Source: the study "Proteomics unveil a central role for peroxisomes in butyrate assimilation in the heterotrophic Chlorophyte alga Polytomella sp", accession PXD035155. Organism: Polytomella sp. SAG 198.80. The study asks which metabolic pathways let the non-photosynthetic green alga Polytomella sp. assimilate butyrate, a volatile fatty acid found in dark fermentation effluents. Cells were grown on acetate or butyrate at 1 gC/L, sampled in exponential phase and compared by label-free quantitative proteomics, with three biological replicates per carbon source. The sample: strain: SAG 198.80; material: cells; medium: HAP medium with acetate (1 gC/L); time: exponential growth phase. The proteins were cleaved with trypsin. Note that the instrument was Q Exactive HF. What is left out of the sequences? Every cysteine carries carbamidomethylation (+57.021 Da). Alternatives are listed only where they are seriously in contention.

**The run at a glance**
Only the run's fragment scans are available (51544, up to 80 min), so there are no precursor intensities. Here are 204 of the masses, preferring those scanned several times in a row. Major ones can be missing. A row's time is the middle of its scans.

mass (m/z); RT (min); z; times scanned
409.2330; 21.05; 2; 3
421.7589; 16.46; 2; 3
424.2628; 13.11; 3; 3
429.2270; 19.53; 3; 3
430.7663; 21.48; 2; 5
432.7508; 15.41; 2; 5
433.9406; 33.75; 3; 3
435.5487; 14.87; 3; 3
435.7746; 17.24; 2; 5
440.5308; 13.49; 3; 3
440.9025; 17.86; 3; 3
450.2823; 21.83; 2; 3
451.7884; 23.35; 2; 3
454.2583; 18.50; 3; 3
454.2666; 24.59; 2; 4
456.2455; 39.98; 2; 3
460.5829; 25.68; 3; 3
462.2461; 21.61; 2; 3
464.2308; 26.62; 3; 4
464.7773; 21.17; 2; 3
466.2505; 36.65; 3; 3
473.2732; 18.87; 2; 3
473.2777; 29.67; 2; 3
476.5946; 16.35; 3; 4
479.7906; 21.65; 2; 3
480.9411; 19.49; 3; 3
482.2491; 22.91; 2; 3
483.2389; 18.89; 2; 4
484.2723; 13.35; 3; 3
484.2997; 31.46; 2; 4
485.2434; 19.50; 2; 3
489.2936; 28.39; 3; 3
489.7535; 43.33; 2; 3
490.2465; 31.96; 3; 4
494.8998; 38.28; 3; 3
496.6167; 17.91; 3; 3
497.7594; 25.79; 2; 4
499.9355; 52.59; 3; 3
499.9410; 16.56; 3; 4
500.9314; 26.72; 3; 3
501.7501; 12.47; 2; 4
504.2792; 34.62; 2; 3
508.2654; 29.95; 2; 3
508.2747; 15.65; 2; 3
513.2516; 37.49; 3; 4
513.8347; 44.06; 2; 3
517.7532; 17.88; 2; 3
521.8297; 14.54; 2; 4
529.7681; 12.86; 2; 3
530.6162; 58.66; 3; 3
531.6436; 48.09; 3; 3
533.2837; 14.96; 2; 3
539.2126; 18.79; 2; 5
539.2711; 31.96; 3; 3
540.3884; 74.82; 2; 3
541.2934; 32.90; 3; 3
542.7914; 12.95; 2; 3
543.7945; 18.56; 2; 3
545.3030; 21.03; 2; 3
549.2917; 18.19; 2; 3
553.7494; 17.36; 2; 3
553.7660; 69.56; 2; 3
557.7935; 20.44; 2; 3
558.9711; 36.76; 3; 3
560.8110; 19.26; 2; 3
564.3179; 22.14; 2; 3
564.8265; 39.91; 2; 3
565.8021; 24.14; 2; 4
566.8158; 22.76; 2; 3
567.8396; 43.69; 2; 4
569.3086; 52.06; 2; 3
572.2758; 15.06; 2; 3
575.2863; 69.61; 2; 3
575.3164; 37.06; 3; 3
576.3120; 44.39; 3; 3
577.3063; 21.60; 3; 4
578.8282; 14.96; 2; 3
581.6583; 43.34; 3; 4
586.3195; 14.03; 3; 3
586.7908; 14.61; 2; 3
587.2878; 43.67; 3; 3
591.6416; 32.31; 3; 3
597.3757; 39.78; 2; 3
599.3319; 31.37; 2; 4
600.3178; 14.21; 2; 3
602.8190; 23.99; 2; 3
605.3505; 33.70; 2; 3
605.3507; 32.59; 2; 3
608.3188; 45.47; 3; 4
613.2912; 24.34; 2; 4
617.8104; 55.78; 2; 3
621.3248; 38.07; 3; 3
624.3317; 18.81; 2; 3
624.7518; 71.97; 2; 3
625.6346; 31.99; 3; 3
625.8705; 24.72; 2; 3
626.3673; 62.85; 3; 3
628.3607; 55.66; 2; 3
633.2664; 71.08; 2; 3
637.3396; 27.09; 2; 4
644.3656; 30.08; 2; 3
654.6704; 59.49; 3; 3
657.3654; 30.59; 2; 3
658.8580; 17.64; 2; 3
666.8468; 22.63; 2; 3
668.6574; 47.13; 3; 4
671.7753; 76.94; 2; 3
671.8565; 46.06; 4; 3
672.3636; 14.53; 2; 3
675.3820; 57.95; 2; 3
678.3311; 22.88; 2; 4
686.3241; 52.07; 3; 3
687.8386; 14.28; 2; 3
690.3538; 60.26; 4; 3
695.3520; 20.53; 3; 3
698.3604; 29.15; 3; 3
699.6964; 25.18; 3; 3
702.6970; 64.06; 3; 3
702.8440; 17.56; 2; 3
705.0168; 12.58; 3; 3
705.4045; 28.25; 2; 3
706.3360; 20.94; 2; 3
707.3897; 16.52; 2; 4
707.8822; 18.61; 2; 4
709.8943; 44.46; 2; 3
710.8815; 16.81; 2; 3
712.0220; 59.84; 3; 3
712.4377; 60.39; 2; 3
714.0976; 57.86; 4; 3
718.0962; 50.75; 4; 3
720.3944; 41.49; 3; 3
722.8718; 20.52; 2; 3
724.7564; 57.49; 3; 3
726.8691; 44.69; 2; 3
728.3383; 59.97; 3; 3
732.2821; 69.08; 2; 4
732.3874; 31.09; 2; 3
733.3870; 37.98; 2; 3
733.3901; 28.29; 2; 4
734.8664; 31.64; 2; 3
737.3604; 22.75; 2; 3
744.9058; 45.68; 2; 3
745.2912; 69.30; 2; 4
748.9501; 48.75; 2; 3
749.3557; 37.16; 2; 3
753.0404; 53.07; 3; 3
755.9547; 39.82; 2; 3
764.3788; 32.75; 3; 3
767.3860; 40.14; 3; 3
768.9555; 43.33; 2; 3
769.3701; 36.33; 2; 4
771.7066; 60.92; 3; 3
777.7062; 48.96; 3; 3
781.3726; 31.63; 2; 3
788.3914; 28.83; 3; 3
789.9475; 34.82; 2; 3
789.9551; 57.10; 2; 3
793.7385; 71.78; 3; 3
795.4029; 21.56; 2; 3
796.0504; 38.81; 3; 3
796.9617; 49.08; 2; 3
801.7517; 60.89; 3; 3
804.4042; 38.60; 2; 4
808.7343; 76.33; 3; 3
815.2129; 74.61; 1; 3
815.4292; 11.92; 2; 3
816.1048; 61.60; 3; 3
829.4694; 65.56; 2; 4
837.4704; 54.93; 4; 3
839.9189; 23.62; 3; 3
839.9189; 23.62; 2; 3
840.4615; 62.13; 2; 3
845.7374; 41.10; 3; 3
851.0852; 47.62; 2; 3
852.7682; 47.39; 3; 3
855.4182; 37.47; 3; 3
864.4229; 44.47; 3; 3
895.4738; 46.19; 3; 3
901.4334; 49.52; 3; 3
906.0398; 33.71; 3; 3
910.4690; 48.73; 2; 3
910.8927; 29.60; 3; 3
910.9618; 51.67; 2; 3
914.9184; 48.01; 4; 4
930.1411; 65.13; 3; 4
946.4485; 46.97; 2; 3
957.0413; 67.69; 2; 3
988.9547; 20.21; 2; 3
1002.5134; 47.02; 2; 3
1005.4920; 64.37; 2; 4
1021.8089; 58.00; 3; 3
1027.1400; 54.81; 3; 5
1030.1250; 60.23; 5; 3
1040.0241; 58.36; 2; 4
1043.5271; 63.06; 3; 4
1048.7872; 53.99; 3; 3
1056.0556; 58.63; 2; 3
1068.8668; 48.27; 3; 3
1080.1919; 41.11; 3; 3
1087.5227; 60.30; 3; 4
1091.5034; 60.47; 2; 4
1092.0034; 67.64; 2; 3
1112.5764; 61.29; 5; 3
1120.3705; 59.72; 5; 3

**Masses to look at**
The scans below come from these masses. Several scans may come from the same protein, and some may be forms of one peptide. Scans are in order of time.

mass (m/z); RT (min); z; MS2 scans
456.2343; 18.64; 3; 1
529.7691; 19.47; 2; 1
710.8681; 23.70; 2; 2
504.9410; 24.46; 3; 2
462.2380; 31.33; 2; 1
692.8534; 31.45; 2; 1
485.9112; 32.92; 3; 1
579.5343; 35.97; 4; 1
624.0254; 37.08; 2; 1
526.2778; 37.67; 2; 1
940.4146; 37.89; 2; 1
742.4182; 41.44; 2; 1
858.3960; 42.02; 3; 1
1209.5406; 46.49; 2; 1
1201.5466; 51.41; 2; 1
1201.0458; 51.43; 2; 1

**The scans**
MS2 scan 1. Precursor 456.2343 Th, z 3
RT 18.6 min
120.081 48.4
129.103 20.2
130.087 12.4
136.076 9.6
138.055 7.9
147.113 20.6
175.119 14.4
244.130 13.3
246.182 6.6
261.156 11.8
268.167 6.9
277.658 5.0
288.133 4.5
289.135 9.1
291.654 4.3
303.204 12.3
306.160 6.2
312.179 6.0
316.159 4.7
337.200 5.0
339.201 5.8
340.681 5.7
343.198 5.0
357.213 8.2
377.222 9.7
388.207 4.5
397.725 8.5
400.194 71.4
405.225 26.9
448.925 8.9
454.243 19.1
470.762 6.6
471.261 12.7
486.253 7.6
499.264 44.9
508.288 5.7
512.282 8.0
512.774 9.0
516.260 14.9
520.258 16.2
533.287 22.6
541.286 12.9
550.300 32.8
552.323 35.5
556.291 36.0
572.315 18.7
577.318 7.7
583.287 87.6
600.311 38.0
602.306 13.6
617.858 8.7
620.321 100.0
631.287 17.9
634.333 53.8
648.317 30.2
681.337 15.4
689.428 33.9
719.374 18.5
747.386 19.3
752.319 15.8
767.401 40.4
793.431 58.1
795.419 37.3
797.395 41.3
Identified fragments: y1+ 175.119, y2+ 306.160, y3+ 405.225, y4+ 533.287, y5+ 620.321, b4+ 400.194, b5+ 499.264, b6+ 600.311, b7+ 747.386, y2-NH3+ 289.135, y3-NH3+ 388.207, y4-NH3+ 516.260, y5-H2O+ 602.306, b6-NH3+ 583.287, b6-H2O++ 291.654, a6+ 572.315, immonium F 120.081
Hits:
1. RAGDVTFSQVMR - 99%

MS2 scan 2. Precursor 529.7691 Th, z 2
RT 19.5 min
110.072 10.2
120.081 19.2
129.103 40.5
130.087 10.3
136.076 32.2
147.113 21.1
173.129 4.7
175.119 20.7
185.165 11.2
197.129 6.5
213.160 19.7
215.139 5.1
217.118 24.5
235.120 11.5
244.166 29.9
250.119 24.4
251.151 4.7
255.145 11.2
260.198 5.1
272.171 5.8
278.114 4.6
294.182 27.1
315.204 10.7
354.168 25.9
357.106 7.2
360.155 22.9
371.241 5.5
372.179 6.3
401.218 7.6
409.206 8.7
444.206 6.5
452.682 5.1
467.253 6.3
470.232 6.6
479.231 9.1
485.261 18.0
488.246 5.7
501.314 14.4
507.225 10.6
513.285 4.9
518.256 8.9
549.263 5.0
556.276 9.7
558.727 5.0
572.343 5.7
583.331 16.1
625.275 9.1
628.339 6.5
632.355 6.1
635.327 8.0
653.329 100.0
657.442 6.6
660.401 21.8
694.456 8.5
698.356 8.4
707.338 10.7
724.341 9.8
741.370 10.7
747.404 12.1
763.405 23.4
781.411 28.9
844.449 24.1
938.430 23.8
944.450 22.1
Identified fragments: y1+ 147.113, y2+ 294.182, y3+ 409.206, y4+ 556.276, y5+ 653.329, b2+ 278.114, y1-H2O+ 129.103, y1-NH3+ 130.087, a2+ 250.119, internal-PFD 360.155, internal-PFDF 507.225, immonium F 120.081, immonium Y 136.076
Hits:
1. NYKPFDFK - 99%

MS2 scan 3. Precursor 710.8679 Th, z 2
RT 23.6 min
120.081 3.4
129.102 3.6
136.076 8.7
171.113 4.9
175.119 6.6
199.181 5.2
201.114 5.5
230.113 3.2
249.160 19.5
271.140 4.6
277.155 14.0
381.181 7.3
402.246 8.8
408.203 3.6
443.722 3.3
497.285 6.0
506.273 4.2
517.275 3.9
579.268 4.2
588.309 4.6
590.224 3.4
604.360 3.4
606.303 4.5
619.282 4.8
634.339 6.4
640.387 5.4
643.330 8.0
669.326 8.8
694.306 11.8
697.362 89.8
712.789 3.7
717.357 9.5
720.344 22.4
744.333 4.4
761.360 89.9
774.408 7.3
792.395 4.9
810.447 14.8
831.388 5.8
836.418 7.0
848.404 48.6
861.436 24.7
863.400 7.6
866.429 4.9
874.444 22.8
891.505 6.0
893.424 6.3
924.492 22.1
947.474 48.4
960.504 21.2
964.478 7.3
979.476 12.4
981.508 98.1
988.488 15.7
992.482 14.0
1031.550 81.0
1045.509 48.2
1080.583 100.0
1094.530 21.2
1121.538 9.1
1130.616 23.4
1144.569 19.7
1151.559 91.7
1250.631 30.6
Identified fragments: y1+ 175.119, y3+ 402.246, y4+ 517.275, y6+ 761.360, y6++ 381.181, y7+ 874.444, y8+ 988.488, y9+ 1045.509, y10+ 1144.569, b2+ 277.155, y6-CH4SO+ 697.362, y6-NH3+ 744.333, y7-CH4SO+ 810.447, y8-CH4SO+ 924.492, y9-CH4SO+ 981.508, y10-CH4SO+ 1080.583, a2+ 249.160, internal-VGN 271.140, immonium Y 136.076
Hits:
1. IYVGNLPM[+15.9949]DVQR - 75%

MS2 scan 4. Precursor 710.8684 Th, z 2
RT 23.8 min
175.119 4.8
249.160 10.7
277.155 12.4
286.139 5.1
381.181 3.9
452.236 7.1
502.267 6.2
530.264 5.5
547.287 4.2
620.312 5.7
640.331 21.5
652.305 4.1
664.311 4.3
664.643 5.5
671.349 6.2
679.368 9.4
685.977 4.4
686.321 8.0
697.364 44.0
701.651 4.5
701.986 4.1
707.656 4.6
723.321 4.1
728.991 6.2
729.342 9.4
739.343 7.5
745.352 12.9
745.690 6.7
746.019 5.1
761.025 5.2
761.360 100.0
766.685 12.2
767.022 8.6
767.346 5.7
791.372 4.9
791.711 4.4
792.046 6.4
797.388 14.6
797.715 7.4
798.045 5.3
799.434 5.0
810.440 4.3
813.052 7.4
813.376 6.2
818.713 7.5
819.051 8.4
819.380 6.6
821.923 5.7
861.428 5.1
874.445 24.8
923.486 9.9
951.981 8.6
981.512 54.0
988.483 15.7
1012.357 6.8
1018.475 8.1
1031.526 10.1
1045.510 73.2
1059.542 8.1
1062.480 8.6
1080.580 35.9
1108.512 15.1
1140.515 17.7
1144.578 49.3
Identified fragments: y1+ 175.119, y5+ 664.311, y6+ 761.360, y6++ 381.181, y7+ 874.445, y8+ 988.483, y9+ 1045.510, y10+ 1144.578, b2+ 277.155, b5+ 547.287, y6-CH4SO+ 697.364, y9-CH4SO+ 981.512, y10-CH4SO+ 1080.580, b5-NH3+ 530.264, a2+ 249.160
Hits:
1. IYVGNLPM[+15.9949]DVQR - 99%

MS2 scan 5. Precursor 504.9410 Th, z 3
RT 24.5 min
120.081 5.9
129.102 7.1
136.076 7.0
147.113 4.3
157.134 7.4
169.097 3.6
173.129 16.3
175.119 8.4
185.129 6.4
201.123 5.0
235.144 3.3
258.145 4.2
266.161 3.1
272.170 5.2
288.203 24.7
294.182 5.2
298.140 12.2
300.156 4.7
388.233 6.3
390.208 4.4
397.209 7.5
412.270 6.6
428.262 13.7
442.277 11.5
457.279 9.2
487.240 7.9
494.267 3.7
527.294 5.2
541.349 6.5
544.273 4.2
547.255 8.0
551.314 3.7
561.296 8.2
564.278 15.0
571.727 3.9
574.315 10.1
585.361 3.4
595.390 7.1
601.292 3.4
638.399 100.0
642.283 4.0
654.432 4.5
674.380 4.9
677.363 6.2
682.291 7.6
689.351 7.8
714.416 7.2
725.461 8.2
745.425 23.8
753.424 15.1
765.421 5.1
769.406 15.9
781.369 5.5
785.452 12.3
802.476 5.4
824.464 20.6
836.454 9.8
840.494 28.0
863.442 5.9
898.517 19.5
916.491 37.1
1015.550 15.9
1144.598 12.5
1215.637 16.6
Identified fragments: y1+ 147.113, y3+ 412.270, y4+ 527.294, y7+ 916.491, y8+ 1015.550, y9+ 1144.598, y10+ 1215.637, b2+ 201.123, y1-H2O+ 129.102, a2+ 173.129, internal-PAE 298.140, internal-AEV 300.156, internal-PAEV 397.209, internal-PAEVF 544.273, immonium F 120.081
Hits:
1. SLPAEVFELDHKK - 99%
Looks chimeric with: ALADPLPGVR/2 at m/z 504.80, with y1+ 175.119, b2+ 185.129, y4+ 428.262, y5+ 541.349, y6+ 638.399, y7+ 753.424, y8+ 824.464

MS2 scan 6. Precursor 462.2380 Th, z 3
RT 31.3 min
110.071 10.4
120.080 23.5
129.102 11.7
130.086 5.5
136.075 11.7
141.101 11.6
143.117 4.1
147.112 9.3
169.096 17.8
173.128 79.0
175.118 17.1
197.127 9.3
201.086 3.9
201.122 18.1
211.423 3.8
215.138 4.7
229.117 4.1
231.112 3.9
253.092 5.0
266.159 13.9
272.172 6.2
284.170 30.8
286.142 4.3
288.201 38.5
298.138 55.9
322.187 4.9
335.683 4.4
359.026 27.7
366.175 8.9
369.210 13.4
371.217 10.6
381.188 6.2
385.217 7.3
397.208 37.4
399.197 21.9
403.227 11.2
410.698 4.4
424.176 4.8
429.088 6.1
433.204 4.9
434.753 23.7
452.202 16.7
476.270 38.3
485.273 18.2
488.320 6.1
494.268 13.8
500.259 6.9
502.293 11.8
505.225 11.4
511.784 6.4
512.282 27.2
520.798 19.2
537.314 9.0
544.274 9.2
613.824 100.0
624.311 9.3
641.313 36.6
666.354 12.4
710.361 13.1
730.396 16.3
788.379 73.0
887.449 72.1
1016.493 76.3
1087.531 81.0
Relative to scan 5, this peptide measures about 128.11 Da lighter. Recurring here: that scan's b2+ and y1+. Shifted by that mass: scan 5's y7+ to 788.379 (y6+ here), y8+ to 887.449 (y7+ here), y9+ to 1016.493 (y8+ here), y10+ to 1087.531 (y9+ here).
Identified fragments: y1+ 147.112, y2+ 284.170, y3+ 399.197, y4+ 512.282, y5+ 641.313, y6+ 788.379, y7+ 887.449, y8+ 1016.493, y9+ 1087.531, y9++ 544.274, b2+ 201.122, b4+ 369.210, y1-H2O+ 129.102, y1-NH3+ 130.086, y2-H2O+ 266.159, y3-H2O+ 381.188, y4-H2O+ 494.268, y5-NH3+ 624.311, a2+ 173.128, internal-PA-CO 141.101, internal-PA 169.096, internal-AE 201.086, internal-EV 229.117, internal-DH 253.092, internal-PAE 298.138, internal-LDH 366.175, internal-PAEV 397.208, internal-EVFE 505.225, immonium H 110.071, immonium F 120.080
Hits:
1. SLPAEVFELDHK - 99%

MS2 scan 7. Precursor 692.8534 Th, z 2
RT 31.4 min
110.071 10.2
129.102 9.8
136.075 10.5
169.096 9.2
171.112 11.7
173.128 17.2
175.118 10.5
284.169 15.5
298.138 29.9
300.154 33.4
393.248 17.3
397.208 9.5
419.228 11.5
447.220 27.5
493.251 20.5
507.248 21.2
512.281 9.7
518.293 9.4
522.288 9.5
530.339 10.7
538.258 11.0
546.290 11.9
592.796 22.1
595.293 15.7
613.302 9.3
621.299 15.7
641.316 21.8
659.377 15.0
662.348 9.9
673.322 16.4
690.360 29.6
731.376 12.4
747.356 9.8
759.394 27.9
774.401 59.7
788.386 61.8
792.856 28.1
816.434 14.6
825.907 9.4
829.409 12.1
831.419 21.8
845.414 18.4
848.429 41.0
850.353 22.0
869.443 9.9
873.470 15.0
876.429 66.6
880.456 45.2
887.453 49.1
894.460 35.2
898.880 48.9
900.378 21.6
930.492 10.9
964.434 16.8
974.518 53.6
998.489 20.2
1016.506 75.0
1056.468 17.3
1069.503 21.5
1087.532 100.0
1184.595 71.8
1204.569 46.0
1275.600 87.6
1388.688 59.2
The same neutral mass as scan 6, in a different charge state and at about the same time. Shared peaks include scan 6's y2+, y4+, y5+, y6+, y7+ and y9+.
Identified fragments: y2+ 284.169, y4+ 512.281, y5+ 641.316, y6+ 788.386, y7+ 887.453, y9+ 1087.532, y10+ 1184.595, y10++ 592.796, y1-H2O+ 129.102, y7-H2O+ 869.443, y8-H2O+ 998.489, a2+ 173.128, internal-PAE 298.138, internal-AEV 300.154, internal-AEVF 447.220, immonium H 110.071
Hits:
1. SLPAEVFELDHK - 99%
Looks chimeric with: DTVCIVLADDTVDENKIR/3 at m/z 692.68, with y1+ 175.118, y4+ 530.339, y5+ 659.377, y6+ 774.401, y7+ 873.470, y8+ 974.518, y10+ 1204.569, y11+ 1275.600, y12+ 1388.688

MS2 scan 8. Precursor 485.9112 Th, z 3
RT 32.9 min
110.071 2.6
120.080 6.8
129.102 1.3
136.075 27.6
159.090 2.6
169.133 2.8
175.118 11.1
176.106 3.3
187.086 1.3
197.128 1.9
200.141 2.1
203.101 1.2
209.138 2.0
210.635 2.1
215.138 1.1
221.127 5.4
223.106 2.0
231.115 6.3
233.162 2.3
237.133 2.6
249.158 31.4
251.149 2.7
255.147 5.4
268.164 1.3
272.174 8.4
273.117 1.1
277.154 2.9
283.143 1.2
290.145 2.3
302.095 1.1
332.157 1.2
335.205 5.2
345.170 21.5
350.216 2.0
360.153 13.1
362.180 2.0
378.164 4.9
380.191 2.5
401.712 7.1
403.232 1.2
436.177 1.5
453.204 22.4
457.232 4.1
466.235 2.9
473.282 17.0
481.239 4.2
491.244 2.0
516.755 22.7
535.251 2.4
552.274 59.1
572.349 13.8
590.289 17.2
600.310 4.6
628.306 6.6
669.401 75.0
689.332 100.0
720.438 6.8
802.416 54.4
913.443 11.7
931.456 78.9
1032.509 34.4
Identified fragments: y1+ 175.118, y2+ 290.145, y3+ 453.204, y4+ 552.274, y5+ 689.332, y5++ 345.170, y6+ 802.416, y6++ 401.712, y7+ 931.456, y7++ 466.235, y8+ 1032.509, y8++ 516.755, y9++ 590.289, b2+ 277.154, y2-NH3+ 273.117, y3-NH3+ 436.177, y4-NH3+ 535.251, y7-H2O+ 913.443, y7-H2O++ 457.232, a2+ 249.158, internal-HV-CO 209.138, internal-HV 237.133, internal-LH 251.149, internal-LHV 350.216, internal-FTE-H2O 360.153, internal-ELH-H2O 362.180, internal-FTE 378.164, internal-ELH 380.191, internal-TELH 481.239, internal-IFTE 491.244, immonium H 110.071, immonium F 120.080, immonium Y 136.075
Hits:
1. YIFTELHVYDR - 99%

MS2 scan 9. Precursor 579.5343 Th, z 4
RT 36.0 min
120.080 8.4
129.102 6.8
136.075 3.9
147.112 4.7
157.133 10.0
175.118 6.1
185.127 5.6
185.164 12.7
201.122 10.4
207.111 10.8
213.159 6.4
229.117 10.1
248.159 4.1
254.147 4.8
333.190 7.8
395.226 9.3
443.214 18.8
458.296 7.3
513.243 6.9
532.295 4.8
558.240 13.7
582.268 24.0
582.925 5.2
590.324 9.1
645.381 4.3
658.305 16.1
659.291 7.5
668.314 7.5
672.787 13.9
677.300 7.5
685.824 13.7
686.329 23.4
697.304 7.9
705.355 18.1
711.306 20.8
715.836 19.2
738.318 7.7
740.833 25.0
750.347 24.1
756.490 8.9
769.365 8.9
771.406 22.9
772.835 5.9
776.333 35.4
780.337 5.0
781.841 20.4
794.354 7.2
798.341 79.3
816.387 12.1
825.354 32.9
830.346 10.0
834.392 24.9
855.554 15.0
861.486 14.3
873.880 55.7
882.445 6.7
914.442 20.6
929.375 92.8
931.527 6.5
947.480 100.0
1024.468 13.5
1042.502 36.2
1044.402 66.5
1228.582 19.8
Identified fragments: y1+ 175.118, y3+ 443.214, y4+ 558.240, y5+ 686.329, y7+ 914.442, y8+ 1042.502, y9+ 1228.582, y10++ 658.305, y11++ 738.318, y12++ 781.841, y13++ 825.354, y14++ 873.880, y14+++ 582.925, b2+ 185.127, y5-H2O+ 668.314, y8-NH3++ 513.243, y12-H2O++ 772.835, a2+ 157.133
Hits:
1. AIITGLPSSCSWQDLKDHMR - 99%

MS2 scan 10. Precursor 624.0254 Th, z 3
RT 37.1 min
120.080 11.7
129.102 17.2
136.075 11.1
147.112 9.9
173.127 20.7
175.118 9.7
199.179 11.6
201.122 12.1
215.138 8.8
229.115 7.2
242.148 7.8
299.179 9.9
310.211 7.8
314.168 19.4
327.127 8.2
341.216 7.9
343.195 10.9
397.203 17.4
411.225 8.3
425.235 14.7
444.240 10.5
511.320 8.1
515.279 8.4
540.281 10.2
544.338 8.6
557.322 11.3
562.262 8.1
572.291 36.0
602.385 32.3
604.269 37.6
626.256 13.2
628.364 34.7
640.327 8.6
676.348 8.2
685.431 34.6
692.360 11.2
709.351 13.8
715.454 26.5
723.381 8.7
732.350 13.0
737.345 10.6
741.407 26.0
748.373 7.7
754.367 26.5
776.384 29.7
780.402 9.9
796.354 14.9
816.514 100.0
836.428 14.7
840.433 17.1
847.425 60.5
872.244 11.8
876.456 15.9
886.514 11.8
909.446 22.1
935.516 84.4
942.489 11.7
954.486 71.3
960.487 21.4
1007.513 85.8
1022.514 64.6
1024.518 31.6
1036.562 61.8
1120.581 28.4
Identified fragments: y1+ 147.112, y5+ 602.385, y7+ 816.514, b2+ 201.122, b5+ 515.279, b6+ 628.364, b8+ 840.433, b9+ 954.486, y1-H2O+ 129.102, b13-NH3++ 676.348, a2+ 173.127, internal-PDN 327.127, internal-LTQ 343.195, internal-TLTQ 444.240, internal-PDNVTL 640.327
Hits:
1. SIGKELPDNVTLTQIIK picked at isotope +1 - 98%

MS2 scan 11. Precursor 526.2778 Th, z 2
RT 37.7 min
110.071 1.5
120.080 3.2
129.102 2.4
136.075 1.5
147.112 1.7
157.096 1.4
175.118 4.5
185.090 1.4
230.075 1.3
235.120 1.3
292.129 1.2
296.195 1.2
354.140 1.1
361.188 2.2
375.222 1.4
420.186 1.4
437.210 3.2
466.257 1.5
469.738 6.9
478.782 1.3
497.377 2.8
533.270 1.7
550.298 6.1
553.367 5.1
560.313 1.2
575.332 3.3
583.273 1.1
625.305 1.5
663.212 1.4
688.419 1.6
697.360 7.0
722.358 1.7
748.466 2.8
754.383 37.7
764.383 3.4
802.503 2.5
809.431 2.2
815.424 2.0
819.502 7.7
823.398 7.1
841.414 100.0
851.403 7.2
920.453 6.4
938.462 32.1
Identified fragments: y1+ 175.118, y3+ 437.210, y4+ 550.298, y5+ 697.360, y6+ 754.383, y7+ 841.414, y8+ 938.462, y8++ 469.738, y3-NH3+ 420.186, y4-NH3+ 533.270, y7-H2O+ 823.398, y8-H2O+ 920.453, internal-PS-CO 157.096, internal-PS 185.090, internal-SGF 292.129, immonium F 120.080
Hits:
1. IPSGFLFDR - 99%

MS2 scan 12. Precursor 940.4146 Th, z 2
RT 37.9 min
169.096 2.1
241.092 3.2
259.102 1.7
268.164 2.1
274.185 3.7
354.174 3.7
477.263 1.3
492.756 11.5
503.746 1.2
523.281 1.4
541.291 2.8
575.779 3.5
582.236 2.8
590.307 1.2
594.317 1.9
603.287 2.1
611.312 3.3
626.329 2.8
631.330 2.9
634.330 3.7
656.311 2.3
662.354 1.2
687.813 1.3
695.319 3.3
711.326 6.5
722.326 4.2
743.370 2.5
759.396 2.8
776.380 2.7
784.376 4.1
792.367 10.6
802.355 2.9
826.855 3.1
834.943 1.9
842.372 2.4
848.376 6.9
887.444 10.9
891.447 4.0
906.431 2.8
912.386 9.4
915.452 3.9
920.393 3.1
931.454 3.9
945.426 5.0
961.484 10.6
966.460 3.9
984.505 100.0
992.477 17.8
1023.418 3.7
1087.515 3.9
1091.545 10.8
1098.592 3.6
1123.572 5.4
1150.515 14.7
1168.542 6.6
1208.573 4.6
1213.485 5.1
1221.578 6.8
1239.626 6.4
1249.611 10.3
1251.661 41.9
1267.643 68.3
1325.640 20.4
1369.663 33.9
Identified fragments: none made
Hits: unknown

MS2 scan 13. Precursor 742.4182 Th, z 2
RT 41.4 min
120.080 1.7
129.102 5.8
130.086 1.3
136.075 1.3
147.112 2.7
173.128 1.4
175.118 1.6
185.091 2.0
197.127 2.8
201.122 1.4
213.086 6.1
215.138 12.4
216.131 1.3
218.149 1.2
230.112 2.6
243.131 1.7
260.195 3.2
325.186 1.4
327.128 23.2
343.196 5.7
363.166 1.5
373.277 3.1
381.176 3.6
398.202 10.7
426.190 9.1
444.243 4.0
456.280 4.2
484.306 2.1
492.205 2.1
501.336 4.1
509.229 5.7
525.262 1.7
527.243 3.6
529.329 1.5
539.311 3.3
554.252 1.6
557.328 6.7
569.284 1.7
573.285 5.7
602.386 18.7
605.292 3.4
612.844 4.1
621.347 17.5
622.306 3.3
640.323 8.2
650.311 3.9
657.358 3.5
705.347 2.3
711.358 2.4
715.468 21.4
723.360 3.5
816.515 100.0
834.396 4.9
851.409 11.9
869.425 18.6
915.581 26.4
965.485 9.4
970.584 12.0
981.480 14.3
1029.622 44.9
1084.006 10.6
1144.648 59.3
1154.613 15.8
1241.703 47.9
Identified fragments: y1+ 147.112, y2+ 260.195, y3+ 373.277, y4+ 501.336, y5+ 602.386, y6+ 715.468, y7+ 816.515, y8+ 915.581, y9+ 1029.622, y10+ 1144.648, y11+ 1241.703, b2+ 243.131, y1-H2O+ 129.102, y1-NH3+ 130.086, y4-NH3+ 484.306, y11-NH3++ 612.844, b6-H2O+ 650.311, b9-H2O+ 965.485, a2+ 215.138, internal-VT-CO 173.128, internal-PD-CO 185.091, internal-VT 201.122, internal-PD 213.086, internal-TQ 230.112, internal-LTQ-H2O 325.186, internal-PDN 327.128, internal-LTQ 343.196, internal-TLTQ 444.243, internal-LTQI 456.280, internal-PDNVT 527.243, internal-PDNVTL 640.323
Hits:
1. ELPDNVTLTQIIK - 99%

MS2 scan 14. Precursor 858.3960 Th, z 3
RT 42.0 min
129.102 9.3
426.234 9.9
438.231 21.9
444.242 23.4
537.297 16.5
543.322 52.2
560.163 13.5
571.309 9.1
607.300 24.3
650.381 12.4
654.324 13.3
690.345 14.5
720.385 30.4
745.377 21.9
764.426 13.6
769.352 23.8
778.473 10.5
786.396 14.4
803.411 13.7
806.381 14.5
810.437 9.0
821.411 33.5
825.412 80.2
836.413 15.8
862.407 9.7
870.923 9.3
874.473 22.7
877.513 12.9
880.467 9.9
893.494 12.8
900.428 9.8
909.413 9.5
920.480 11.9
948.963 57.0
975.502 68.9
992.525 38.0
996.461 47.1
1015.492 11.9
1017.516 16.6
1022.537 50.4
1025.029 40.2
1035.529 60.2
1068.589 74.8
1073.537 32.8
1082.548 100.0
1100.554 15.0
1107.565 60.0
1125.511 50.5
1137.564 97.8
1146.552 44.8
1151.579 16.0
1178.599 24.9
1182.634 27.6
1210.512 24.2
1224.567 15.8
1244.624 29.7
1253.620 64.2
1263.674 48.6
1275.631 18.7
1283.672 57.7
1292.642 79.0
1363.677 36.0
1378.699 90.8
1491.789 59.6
Identified fragments: y6+ 764.426, y7+ 877.513, y9+ 1107.565, y10+ 1178.599, y11+ 1292.642, y12+ 1363.677, y15++ 870.923, y17++ 948.963, y15-NH3++ 862.407, b5-H2O+ 560.163
Hits:
1. EGDEM[+15.9949]VGVVDYANADDLYNALKR - 90%

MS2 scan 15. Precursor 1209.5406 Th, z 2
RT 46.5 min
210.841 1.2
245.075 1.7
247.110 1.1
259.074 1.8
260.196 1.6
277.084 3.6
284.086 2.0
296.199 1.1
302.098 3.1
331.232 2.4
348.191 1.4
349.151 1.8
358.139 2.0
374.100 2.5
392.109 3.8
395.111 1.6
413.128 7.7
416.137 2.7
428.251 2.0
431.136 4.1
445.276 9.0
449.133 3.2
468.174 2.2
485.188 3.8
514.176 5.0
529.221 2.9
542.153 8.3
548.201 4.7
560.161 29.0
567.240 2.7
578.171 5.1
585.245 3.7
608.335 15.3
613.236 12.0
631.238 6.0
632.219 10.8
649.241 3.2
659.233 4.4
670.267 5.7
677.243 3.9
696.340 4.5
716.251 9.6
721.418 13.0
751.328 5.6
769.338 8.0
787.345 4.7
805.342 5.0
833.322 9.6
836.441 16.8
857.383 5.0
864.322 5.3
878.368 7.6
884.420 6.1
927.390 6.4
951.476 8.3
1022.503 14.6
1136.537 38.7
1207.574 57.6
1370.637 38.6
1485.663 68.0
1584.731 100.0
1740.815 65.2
Identified fragments: y2+ 260.196, y3+ 331.232, y4+ 445.276, y5+ 608.335, y6+ 721.418, y7+ 836.441, y8+ 951.476, y9+ 1022.503, y10+ 1136.537, y11+ 1207.574, y12+ 1370.637, y13+ 1485.663, y14+ 1584.731, y16+ 1740.815, b3+ 302.098, b4+ 431.136, b5+ 578.171, b6+ 677.243, b8+ 833.322, y4-NH3+ 428.251, b3-H2O+ 284.086, b4-H2O+ 413.128, b5-CH4SO+ 514.176, b5-H2O+ 560.161, b6-CH4SO+ 613.236, b6-H2O+ 659.233, b7-H2O+ 716.251, a6+ 649.241, internal-DE 245.075, internal-M[+15.9949]V 247.110, internal-EM[+15.9949]-H2O 259.074, internal-EM[+15.9949] 277.084, internal-DEM[+15.9949]-H2O 374.100, internal-DEM[+15.9949] 392.109, internal-NADD 416.137, internal-GDEM[+15.9949] 449.133
Hits:
1. EGDEM[+15.9949]VGVVDYANADDLYNALK picked at isotope +1 - 99%

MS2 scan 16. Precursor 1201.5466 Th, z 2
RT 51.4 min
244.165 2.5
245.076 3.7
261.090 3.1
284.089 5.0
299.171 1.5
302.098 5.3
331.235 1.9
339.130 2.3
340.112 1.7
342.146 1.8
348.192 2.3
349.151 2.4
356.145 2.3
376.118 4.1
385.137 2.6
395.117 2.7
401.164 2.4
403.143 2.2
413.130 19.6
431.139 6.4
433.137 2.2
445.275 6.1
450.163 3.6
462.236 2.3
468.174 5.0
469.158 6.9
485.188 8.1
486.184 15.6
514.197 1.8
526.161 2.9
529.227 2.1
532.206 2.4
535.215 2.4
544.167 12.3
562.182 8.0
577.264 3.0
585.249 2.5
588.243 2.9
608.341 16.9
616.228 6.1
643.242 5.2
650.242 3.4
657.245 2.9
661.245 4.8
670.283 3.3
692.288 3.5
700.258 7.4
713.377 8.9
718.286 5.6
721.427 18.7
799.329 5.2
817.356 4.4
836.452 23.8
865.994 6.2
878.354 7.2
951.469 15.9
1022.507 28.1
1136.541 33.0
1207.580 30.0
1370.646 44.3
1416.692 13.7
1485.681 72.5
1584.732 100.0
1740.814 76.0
Identified fragments: y3+ 331.235, y4+ 445.275, y5+ 608.341, y6+ 721.427, y7+ 836.452, y8+ 951.469, y9+ 1022.507, y10+ 1136.541, y11+ 1207.580, y12+ 1370.646, y13+ 1485.681, y14+ 1584.732, y16+ 1740.814, b3+ 302.098, b4+ 431.139, b5+ 562.182, b6+ 661.245, b3-H2O+ 284.089, b4-H2O+ 413.130, b5-H2O+ 544.167, b6-H2O+ 643.242, b7-H2O+ 700.258, b8-H2O+ 799.329, a4+ 403.143, internal-DE 245.076, internal-EM 261.090, internal-NAL 299.171, internal-YAN 349.151, internal-DEM 376.118, internal-GDEM 433.137, internal-LYNA 462.236
Hits:
1. EGDEMVGVVDYANADDLYNALK picked at isotope +1 - 99%

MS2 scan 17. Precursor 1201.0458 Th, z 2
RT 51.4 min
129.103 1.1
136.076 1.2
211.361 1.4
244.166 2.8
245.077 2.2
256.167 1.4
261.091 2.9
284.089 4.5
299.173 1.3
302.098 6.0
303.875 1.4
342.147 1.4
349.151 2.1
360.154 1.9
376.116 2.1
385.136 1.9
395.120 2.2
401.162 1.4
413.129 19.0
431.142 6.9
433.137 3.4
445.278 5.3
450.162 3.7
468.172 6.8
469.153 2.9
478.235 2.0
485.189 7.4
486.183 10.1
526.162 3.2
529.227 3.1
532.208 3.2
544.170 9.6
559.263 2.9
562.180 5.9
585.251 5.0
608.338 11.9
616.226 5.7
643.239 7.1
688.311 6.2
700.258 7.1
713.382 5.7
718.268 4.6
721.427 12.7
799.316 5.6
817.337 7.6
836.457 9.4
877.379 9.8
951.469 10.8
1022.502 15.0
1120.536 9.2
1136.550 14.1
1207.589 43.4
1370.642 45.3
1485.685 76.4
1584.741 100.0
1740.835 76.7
Identified fragments: y4+ 445.278, y5+ 608.338, y6+ 721.427, y7+ 836.457, y8+ 951.469, y9+ 1022.502, y10+ 1136.550, y11+ 1207.589, y12+ 1370.642, y13+ 1485.685, y14+ 1584.741, y16+ 1740.835, b3+ 302.098, b4+ 431.142, b5+ 562.180, b7+ 718.268, b8+ 817.337, y1-H2O+ 129.103, b3-H2O+ 284.089, b4-H2O+ 413.129, b5-H2O+ 544.170, b6-H2O+ 643.239, b7-H2O+ 700.258, b8-H2O+ 799.316, internal-DE 245.077, internal-VGV 256.167, internal-EM 261.091, internal-NAL 299.173, internal-YAN 349.151, internal-DEM 376.116, internal-GDEM 433.137, immonium Y 136.076
Hits:
1. EGDEMVGVVDYANADDLYNALK - 99%

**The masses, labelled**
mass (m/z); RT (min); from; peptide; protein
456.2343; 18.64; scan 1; RAGDVTFSQVMR; RRM domain-containing protein (A0A7S0YK93)
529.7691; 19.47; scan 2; NYKPFDFK; Fatty acid desaturase domain-containing protein (A0A7S0YAH9)
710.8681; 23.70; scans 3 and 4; IYVGNLPM[+15.9949]DVQR; RRM domain-containing protein (A0A7S0YK93)
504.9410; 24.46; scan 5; SLPAEVFELDHKK; Fatty acid desaturase domain-containing protein (A0A7S0YAH9)
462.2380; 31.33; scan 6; SLPAEVFELDHK; Fatty acid desaturase domain-containing protein (A0A7S0YAH9)
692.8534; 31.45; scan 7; SLPAEVFELDHK; Fatty acid desaturase domain-containing protein (A0A7S0YAH9)
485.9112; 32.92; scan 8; YIFTELHVYDR; Fatty acid desaturase domain-containing protein (A0A7S0YAH9)
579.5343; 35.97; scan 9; AIITGLPSSCSWQDLKDHMR; RRM domain-containing protein (A0A7S0YK93)
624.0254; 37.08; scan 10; SIGKELPDNVTLTQIIK picked at isotope +1; Fatty acid desaturase domain-containing protein (A0A7S0YAH9)
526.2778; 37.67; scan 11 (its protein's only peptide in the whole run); IPSGFLFDR; 3-oxo-5-alpha-steroid 4-dehydrogenase C-terminal domain-containing protein (A0A7S0YDG4) (rests on one peptide)
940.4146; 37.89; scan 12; unlabelled; -
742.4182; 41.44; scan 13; ELPDNVTLTQIIK; Fatty acid desaturase domain-containing protein (A0A7S0YAH9)
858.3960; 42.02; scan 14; EGDEM[+15.9949]VGVVDYANADDLYNALKR; RRM domain-containing protein (A0A7S0YK93)
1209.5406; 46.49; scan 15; EGDEM[+15.9949]VGVVDYANADDLYNALK picked at isotope +1; RRM domain-containing protein (A0A7S0YK93)
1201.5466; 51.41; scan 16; EGDEMVGVVDYANADDLYNALK picked at isotope +1; RRM domain-containing protein (A0A7S0YK93)
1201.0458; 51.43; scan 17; EGDEMVGVVDYANADDLYNALK; RRM domain-containing protein (A0A7S0YK93)

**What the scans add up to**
- Scans 1, 4, 9, 14, 15, 16 and 17: 5 peptides of RRM domain-containing protein (PPAR00522_LOCUS14944, A0A7S0YK93, Polytomella parva). These scans cover residues 8-19 and 113-167 of its 330 residues. Scan 3 may belong here too.
- Scans 2, 5, 6, 7, 8, 10 and 13: 6 peptides of Fatty acid desaturase domain-containing protein (PPAR00522_LOCUS2161, A0A7S0YAH9, Polytomella parva). These scans cover residues 73-102, 383-393 and 396-403 of its 420 residues.